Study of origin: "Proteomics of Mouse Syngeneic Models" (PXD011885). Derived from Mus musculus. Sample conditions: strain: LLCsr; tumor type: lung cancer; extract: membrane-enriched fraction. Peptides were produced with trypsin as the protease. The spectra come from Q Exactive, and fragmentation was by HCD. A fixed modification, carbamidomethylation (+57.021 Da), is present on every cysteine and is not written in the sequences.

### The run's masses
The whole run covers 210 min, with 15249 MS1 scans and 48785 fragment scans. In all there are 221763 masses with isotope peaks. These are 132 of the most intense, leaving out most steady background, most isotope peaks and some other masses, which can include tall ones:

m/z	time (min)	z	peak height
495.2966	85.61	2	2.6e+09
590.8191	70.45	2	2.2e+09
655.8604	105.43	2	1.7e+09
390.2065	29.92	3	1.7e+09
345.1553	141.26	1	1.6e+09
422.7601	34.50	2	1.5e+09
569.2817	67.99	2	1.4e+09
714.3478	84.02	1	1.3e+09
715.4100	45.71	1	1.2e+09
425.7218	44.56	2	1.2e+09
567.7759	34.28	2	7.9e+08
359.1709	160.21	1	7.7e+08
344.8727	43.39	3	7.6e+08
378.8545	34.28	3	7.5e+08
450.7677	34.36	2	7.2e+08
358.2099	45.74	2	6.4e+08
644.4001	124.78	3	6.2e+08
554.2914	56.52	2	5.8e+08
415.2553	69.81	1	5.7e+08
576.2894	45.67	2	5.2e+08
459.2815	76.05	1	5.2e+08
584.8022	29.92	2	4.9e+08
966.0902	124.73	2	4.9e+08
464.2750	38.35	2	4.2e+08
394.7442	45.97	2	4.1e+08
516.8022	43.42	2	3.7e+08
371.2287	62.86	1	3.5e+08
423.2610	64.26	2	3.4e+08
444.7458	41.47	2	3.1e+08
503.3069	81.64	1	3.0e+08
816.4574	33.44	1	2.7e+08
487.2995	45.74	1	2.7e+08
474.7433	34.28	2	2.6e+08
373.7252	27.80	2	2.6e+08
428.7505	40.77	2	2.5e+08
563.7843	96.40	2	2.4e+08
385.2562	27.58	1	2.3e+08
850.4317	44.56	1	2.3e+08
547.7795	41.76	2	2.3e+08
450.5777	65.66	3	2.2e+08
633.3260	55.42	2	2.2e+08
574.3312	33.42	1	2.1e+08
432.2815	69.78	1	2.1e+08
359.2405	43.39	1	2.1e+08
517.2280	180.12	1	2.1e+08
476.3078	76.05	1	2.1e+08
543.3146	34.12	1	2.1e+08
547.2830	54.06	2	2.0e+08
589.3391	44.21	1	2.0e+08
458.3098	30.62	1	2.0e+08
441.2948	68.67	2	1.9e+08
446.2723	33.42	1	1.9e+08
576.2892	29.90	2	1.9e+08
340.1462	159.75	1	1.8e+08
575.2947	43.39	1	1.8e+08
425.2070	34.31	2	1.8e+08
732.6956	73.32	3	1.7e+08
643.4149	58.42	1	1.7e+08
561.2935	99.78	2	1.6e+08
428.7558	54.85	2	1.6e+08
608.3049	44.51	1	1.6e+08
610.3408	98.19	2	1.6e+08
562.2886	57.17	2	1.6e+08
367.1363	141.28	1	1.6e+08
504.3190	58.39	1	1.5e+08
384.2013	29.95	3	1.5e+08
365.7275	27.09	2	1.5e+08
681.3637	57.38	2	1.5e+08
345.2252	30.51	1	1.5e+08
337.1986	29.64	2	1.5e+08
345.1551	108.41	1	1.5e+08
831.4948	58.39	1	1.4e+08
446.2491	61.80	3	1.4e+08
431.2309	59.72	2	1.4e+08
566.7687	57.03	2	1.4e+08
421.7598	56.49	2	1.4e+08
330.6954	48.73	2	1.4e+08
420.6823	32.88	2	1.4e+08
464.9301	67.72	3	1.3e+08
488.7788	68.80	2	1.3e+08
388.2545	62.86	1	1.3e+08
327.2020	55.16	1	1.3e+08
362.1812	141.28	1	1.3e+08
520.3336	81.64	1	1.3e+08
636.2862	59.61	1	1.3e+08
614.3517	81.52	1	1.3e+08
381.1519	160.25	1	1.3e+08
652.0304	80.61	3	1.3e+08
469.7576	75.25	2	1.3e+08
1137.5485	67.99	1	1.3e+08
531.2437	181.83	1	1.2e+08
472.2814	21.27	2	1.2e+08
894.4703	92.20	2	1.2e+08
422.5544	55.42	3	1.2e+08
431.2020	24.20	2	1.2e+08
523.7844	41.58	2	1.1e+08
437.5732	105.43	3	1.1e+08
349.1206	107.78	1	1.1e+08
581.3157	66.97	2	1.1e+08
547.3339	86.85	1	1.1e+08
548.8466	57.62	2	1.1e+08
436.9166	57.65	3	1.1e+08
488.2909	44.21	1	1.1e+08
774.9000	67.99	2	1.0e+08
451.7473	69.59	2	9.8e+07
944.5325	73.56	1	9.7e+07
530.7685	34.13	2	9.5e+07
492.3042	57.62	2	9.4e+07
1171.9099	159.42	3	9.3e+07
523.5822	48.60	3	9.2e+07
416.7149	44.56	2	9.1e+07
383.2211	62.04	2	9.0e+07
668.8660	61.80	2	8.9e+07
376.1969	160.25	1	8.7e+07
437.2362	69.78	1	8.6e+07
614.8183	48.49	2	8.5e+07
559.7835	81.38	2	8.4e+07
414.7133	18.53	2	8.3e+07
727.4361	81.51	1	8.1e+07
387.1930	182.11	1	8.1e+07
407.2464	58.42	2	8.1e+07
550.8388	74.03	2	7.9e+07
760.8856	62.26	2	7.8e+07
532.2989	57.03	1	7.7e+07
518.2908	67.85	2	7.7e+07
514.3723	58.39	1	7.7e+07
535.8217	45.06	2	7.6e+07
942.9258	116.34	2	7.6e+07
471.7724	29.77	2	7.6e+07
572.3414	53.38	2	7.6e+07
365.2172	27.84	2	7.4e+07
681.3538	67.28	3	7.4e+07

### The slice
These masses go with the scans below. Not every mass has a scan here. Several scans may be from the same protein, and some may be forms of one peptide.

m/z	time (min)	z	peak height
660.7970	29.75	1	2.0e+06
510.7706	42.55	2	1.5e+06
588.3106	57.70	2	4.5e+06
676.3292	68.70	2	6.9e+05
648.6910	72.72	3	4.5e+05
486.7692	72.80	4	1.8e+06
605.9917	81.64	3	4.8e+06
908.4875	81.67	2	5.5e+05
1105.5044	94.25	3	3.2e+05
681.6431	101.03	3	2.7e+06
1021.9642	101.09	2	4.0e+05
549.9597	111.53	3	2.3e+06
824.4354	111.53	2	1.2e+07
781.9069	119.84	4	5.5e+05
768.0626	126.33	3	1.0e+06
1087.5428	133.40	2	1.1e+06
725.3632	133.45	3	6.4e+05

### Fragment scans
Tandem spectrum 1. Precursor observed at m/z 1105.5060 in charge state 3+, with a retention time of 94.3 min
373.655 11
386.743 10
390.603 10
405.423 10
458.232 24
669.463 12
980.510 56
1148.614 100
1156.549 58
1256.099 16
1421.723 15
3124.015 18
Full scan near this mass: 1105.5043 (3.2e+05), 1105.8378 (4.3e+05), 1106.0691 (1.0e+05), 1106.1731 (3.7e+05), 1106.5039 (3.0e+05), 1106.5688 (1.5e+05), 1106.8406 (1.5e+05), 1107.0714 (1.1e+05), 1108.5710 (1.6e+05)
Annotated peaks: 980.510 y9 | 1148.614 y11 | 1421.723 y13 | 1156.549 y21 2+ | 1256.099 y23 2+
Ranking:
* AADACDLSAQPNGGCEYLCLPAPQISSHSPK [60%]
Protein: Low-density lipoprotein receptor-related protein 8 (Lrp8, Q924X6), if the peptide is right

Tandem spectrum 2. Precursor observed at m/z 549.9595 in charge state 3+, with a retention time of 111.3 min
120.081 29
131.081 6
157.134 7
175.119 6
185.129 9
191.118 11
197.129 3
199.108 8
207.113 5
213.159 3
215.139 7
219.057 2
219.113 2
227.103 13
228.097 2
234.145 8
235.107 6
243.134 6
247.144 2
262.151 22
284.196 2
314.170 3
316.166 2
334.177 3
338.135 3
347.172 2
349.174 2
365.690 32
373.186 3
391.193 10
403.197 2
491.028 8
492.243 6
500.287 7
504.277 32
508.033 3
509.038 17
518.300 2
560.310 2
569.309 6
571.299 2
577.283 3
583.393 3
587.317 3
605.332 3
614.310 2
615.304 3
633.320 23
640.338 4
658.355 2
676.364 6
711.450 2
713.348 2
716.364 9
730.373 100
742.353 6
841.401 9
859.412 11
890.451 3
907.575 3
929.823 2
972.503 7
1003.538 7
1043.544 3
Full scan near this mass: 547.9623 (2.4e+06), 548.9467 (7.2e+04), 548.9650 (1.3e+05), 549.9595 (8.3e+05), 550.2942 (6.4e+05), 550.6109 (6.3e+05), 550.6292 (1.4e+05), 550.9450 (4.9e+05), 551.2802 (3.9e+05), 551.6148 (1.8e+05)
Annotated peaks: 175.119 y1 | 262.151 y2 | 391.193 y3 | 504.277 y4 | 633.320 y5 | 730.373 y6 | 365.690 y6 2+ | 859.412 y7 | 972.503 y8 | 1043.544 y9 | 492.243 b5 | 605.332 b6 | 676.364 b7 | 373.186 y3-H2O | 615.304 y5-H2O | 713.348 y6-NH3 | 841.401 y7-H2O | 228.097 b3-H2O | 587.317 b6-H2O | 658.355 b7-H2O | 131.081 a2 | 157.134 internal-LA-CO | 185.129 internal-LA | 199.108 internal-EP-CO | 207.113 internal-SF-CO | 213.159 internal-VL | 215.139 internal-LE-CO | 227.103 internal-EP | 235.107 internal-SF | 243.134 internal-LE | 247.144 internal-FV | 284.196 internal-VLA | 314.170 internal-ALE | 316.166 internal-SFV-H2O | 334.177 internal-SFV | 120.081 Imm-F
Ranking:
* ASSFVLALEPELESR [99%]
Protein: Dolichyl-diphosphooligosaccharide--protein glycosyltransferase subunit 1 (Rpn1, Q91YQ5)

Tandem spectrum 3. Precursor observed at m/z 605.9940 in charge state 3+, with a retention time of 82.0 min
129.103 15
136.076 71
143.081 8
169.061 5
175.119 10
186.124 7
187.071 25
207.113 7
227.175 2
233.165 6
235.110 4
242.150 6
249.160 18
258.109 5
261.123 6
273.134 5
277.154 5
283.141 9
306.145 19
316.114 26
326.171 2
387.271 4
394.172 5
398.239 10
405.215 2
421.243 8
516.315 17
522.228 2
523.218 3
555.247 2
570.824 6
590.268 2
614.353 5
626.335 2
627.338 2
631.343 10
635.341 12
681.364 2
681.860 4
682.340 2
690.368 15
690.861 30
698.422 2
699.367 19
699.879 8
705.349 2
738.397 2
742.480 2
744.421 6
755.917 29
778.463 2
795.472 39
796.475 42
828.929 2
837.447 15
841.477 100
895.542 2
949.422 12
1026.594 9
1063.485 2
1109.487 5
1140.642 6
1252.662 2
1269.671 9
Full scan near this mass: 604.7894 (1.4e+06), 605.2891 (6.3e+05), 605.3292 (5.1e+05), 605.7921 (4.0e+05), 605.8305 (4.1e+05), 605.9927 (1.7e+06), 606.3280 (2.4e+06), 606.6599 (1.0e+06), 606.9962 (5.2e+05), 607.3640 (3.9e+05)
Annotated peaks: 175.119 y1 | 387.271 y3 | 516.315 y4 | 631.343 y5 | 744.421 y6 | 841.477 y7 | 421.243 y7 2+ | 1026.594 y9 | 1140.642 y10 | 570.824 y10 2+ | 1269.671 y11 | 635.341 y11 2+ | 699.367 y12 2+ | 755.917 y13 2+ | 837.447 y14 2+ | 143.081 b2 | 306.145 b3 | 1252.662 y11-NH3 | 626.335 y11-H2O 2+ | 690.368 y12-H2O 2+ | 690.861 y12-NH3 2+ | 828.929 y14-NH3 2+ | 186.124 internal-GK | 207.113 internal-AY-CO | 235.110 internal-AY | 242.150 internal-LQ | 249.160 internal-YL-CO | 258.109 internal-QE | 277.154 internal-YL | 326.171 internal-PLD | 405.215 internal-YLQ | 136.076 Imm-Y
Ranking:
* AAYLQENGKPLDEVLR [99%]
Protein: Annexin A1 (Anxa1, P10107)

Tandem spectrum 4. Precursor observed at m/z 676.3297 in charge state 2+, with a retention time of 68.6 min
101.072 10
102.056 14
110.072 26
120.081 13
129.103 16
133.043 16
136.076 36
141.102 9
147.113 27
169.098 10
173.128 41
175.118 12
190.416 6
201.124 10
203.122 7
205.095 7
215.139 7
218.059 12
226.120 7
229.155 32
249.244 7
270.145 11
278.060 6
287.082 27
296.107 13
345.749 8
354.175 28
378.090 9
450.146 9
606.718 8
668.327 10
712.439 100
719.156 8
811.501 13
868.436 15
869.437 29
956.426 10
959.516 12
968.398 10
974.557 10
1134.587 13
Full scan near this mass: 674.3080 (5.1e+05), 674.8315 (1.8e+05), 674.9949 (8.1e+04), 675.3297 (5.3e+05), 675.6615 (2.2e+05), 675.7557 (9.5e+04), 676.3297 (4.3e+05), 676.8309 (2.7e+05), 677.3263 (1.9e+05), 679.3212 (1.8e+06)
Annotated peaks: 147.113 y1 | 712.439 y7 | 811.501 y8 | 974.557 y9 | 1134.587 y10 | 218.059 b2 | 378.090 b3 | 129.103 y1-H2O | 226.120 internal-PAG | 354.175 internal-PAGQ | 101.072 Imm-Q | 133.043 Imm-C(cam) | 136.076 Imm-Y
Ranking:
* GCCYVPAGQVLK [90%]
Protein: Lysosomal alpha-glucosidase (Gaa, P70699)

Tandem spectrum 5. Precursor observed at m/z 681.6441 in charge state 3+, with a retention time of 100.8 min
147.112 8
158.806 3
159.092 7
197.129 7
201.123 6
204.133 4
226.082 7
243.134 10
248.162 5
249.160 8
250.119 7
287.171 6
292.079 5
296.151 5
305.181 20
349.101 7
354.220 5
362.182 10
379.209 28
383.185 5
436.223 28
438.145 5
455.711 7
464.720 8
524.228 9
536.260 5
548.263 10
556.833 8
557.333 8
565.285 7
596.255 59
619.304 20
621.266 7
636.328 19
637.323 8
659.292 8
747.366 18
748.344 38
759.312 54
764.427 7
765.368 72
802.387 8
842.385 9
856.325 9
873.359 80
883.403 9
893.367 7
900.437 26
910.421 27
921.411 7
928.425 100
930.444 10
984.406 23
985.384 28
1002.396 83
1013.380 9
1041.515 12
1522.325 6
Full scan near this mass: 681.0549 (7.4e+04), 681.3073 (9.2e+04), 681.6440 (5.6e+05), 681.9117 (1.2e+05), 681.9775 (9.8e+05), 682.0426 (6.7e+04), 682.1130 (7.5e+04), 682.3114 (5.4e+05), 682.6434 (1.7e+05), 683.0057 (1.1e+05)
Annotated peaks: 147.112 y1 | 248.162 y2 | 305.181 y3 | 436.223 y4 | 596.255 y5 | 759.312 y6 | 873.359 y7 | 1002.396 y8 | 379.209 b3 | 565.285 b4 | 636.328 b5 | 765.368 b6 | 383.185 b6 2+ | 928.425 b7 | 464.720 b7 2+ | 1041.515 b8 | 287.171 y3-H2O | 856.325 y7-NH3 | 984.406 y8-H2O | 985.384 y8-NH3 | 362.182 b3-NH3 | 548.263 b4-NH3 | 619.304 b5-NH3 | 747.366 b6-H2O | 748.344 b6-NH3 | 910.421 b7-H2O | 455.711 b7-H2O 2+ | 900.437 a7 | 243.134 internal-IE | 292.079 internal-CM | 349.101 internal-CMG | 438.145 internal-NYC | 524.228 internal-HWAE | 159.092 Imm-W
Ranking:
* QLHWAEYIENYCMGTK [99%]
Protein: Fatty acyl-CoA reductase 1 (Far1, Q922J9)

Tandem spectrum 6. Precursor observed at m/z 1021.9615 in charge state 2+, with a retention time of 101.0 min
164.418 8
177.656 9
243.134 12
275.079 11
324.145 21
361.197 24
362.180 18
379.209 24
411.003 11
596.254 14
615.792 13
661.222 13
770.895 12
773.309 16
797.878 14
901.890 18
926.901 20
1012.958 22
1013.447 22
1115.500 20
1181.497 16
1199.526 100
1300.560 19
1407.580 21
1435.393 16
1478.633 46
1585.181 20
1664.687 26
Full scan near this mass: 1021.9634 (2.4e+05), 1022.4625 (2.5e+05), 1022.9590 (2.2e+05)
Annotated peaks: 596.254 y5 | 1115.500 y9 | 1407.580 y11 | 1478.633 y12 | 1664.687 y13 | 379.209 b3 | 361.197 b3-H2O | 362.180 b3-NH3 | 1012.958 p-H2O 2+ | 1013.447 p-NH3 2+ | 243.134 internal-IE | 324.145 internal-HW
Ranking:
* QLHWAEYIENYCMGTK [90%]
Protein: Fatty acyl-CoA reductase 1 (Far1, Q922J9)

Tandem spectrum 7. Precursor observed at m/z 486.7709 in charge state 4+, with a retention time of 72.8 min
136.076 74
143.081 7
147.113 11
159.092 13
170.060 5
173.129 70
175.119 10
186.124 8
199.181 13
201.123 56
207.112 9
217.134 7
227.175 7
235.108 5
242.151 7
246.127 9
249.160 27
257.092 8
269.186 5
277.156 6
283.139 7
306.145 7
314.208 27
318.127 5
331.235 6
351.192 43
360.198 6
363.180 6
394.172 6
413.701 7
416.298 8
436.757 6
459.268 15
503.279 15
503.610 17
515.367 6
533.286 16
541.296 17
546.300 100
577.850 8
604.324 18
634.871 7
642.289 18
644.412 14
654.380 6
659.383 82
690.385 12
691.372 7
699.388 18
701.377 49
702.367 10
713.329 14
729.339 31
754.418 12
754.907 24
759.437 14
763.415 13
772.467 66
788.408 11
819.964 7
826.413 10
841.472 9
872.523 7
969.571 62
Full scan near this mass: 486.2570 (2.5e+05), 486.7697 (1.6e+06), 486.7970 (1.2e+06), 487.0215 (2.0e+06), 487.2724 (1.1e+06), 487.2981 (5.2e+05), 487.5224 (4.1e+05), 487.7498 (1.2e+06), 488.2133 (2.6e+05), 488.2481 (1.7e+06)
Against scan 3, this peptide measures about 128.09 Da heavier. Shared peaks include scan 3's b2 and b3. Moved by the same mass: that scan's y3 to 515.367 (y4 here), y4 to 644.412 (y5 here), y5 to 759.437 (y6 here), y6 to 872.523 (y7 here), y7 to 969.571 (y8 here).
Annotated peaks: 147.113 y1 | 416.298 y3 | 515.367 y4 | 644.412 y5 | 759.437 y6 | 872.523 y7 | 969.571 y8 | 577.850 y10 2+ | 634.871 y11 2+ | 699.388 y12 2+ | 763.415 y13 2+ | 819.964 y14 2+ | 143.081 b2 | 306.145 b3 | 690.385 y12-H2O 2+ | 754.418 y13-H2O 2+ | 754.907 y13-NH3 2+ | 136.076 Imm-Y
Ranking:
* AAYLQENGKPLDEVLRK [99%]
Protein: Annexin A1 (Anxa1, P10107)
Another precursor seems to contribute: WSPAGIGMR, charge 2, m/z 487.75; its peaks: 175.119 y1 | 363.180 y3 | 533.286 y5 | 604.324 y6 | 701.377 y7 | 788.408 y8

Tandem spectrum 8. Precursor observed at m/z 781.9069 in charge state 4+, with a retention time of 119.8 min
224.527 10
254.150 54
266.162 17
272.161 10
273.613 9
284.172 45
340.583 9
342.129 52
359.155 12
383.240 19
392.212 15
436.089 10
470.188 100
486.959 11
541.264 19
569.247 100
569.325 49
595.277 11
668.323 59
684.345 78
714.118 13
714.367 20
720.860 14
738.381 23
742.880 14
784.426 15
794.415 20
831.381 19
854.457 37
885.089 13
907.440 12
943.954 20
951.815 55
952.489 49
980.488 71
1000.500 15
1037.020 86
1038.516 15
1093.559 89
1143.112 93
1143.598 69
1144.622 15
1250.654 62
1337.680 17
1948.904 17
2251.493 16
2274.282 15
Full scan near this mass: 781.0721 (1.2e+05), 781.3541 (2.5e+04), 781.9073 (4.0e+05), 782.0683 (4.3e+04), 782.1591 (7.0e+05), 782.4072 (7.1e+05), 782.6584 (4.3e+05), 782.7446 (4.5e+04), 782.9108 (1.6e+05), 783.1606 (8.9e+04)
Annotated peaks: 284.172 y2 | 383.240 y3 | 569.325 y4 | 684.345 y5 | 392.212 y6 2+ | 854.457 y7 | 1250.654 y11 | 1337.680 y12 | 794.415 y14 2+ | 980.488 y17 2+ | 1037.020 y18 2+ | 1093.559 y19 2+ | 1143.112 y20 2+ | 951.815 y25 3+ | 714.118 y25 4+ | 272.161 b3 | 266.162 y2-H2O | 254.150 b3-H2O | 595.277 b6-H2O | 342.129 internal-PDE | 470.188 internal-PDEQ | 668.323 internal-PDEQVV | 714.367 y25 4+ iso1
Ranking:
* ASIPDEQVVLIDEQLHSPEGLAVDWVHK [99%]
Protein: Low-density lipoprotein receptor-related protein 8 (Lrp8, Q924X6)

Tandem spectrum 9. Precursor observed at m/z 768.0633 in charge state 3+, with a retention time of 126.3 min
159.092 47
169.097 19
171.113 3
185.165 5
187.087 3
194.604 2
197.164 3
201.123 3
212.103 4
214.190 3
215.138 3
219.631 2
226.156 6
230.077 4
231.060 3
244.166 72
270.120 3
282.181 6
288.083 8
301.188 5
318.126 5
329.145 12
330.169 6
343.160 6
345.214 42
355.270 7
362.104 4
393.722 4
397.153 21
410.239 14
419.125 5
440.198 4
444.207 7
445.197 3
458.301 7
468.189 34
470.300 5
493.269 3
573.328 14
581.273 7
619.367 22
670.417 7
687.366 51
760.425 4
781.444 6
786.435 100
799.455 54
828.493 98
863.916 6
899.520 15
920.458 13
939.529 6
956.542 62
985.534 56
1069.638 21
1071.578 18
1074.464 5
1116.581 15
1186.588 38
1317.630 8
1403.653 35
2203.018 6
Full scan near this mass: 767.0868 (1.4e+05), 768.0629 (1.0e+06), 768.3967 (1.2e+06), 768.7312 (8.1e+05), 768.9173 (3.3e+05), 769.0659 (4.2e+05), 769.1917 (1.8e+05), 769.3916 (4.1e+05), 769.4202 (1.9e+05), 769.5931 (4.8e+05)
Annotated peaks: 244.166 y2 | 345.214 y3 | 458.301 y4 | 573.328 y5 | 687.366 y6 | 786.435 y7 | 393.722 y7 2+ | 899.520 y8 | 956.542 y9 | 1071.578 y10 | 1186.588 y11 | 1317.630 y12 | 355.270 b3 | 470.300 b4 | 670.417 b6 | 799.455 b7 | 985.534 b8 | 493.269 b8 2+ | 1116.581 b9 | 1403.653 b12 | 226.156 y2-H2O | 939.529 y9-NH3 | 781.444 b7-H2O | 214.190 a2 | 171.113 internal-GL | 201.123 internal-SL | 215.138 internal-IT | 230.077 internal-ND | 231.060 internal-DD | 288.083 internal-DDG | 318.126 internal-WM | 329.145 internal-VND | 343.160 internal-NDI | 362.104 internal-MDD | 419.125 internal-MDDG | 444.207 internal-NDIT | 159.092 Imm-W
Ranking:
* KLIDSLEWMDDGLVNDITPK [99%]
Protein: Fatty acyl-CoA reductase 1 (Far1, Q922J9)

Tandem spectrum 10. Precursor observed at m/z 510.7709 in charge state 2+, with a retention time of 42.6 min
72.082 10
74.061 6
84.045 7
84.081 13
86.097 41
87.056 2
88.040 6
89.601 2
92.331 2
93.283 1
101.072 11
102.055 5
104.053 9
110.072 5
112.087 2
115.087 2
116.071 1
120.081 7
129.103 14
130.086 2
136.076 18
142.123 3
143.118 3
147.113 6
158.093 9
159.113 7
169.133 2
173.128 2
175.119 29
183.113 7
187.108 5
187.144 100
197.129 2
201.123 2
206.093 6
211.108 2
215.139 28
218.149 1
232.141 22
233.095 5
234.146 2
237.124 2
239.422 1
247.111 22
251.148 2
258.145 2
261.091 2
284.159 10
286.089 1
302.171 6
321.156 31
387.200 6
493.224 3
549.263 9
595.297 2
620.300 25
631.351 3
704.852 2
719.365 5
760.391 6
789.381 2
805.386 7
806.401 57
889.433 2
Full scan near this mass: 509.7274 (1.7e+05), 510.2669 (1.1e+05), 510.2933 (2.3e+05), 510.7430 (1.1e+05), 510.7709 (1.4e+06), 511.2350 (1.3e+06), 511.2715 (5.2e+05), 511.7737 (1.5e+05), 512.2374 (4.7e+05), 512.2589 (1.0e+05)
Annotated peaks: 175.119 y1 | 232.141 y2 | 549.263 y5 | 620.300 y6 | 719.365 y7 | 806.401 y8 | 215.139 b2 | 302.171 b3 | 158.093 y1-NH3 | 789.381 y8-NH3 | 197.129 b2-H2O | 284.159 b3-H2O | 74.061 a1 | 187.144 a2 | 159.113 internal-SV-CO | 173.128 internal-IS-CO | 183.113 internal-IS-H2O | 187.108 internal-SV | 201.123 internal-IS | 258.145 internal-SVA | 72.082 Imm-V | 86.097 Imm-L/I | 88.040 Imm-D | 112.087 Imm-R-NH3
Ranking:
* TISVATTDGR [99%]
Protein: Low-density lipoprotein receptor-related protein 8 (Lrp8, Q924X6)

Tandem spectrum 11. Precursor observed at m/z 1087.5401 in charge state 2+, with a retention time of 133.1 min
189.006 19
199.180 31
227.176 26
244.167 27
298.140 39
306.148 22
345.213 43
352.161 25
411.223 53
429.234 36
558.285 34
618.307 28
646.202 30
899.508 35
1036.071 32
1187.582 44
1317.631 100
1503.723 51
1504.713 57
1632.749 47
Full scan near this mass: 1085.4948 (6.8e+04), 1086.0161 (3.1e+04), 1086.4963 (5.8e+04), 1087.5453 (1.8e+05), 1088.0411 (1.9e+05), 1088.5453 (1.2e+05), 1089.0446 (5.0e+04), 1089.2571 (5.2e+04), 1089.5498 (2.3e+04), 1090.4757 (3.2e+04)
Compared with scan 9, the neutral mass is about 128.10 Da lighter. The peaks in common include that scan's y2, y3, y8 and y12.
Annotated peaks: 244.167 y2 | 345.213 y3 | 899.508 y8 | 1317.631 y12 | 1503.723 y13 | 1632.749 y14 | 227.176 b2 | 429.234 b4 | 411.223 b4-H2O | 199.180 a2
Ranking:
* LIDSLEWMDDGLVNDITPK [90%]
Protein: Fatty acyl-CoA reductase 1 (Far1, Q922J9)

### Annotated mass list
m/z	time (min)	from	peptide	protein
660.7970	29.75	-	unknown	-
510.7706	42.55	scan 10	TISVATTDGR	Lrp8
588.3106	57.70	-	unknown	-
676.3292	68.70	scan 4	GCCYVPAGQVLK	Gaa
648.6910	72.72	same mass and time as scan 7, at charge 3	AAYLQENGKPLDEVLRK	Anxa1
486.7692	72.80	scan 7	AAYLQENGKPLDEVLRK	Anxa1
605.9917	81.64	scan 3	AAYLQENGKPLDEVLR	Anxa1
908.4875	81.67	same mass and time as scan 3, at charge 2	AAYLQENGKPLDEVLR	Anxa1
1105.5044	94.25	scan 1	AADACDLSAQPNGGCEYLCLPAPQISSHSPK (uncertain)	Lrp8, if the peptide is right
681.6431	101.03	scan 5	QLHWAEYIENYCMGTK	Far1
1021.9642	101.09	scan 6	QLHWAEYIENYCMGTK	Far1
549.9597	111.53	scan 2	ASSFVLALEPELESR	Rpn1
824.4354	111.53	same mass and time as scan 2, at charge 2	ASSFVLALEPELESR	Rpn1
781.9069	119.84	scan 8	ASIPDEQVVLIDEQLHSPEGLAVDWVHK	Lrp8
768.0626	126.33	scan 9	KLIDSLEWMDDGLVNDITPK	Far1
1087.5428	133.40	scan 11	LIDSLEWMDDGLVNDITPK	Far1
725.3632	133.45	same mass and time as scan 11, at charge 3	LIDSLEWMDDGLVNDITPK	Far1

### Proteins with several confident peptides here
- Scans 3 and 7: 2 peptides of Annexin A1 (Anxa1, P10107). These scans cover residues 82-98 of its 346 residues.
- Scans 5, 6, 9 and 11: 3 peptides of Fatty acyl-CoA reductase 1 (Far1, Q922J9). These scans cover residues 176-195 and 427-442 of its 515 residues.
- Scans 8 and 10: 2 peptides of Low-density lipoprotein receptor-related protein 8 (Lrp8, Q924X6). These scans cover residues 515-542 and 553-562 of its 996 residues. Scan 1 may belong here too.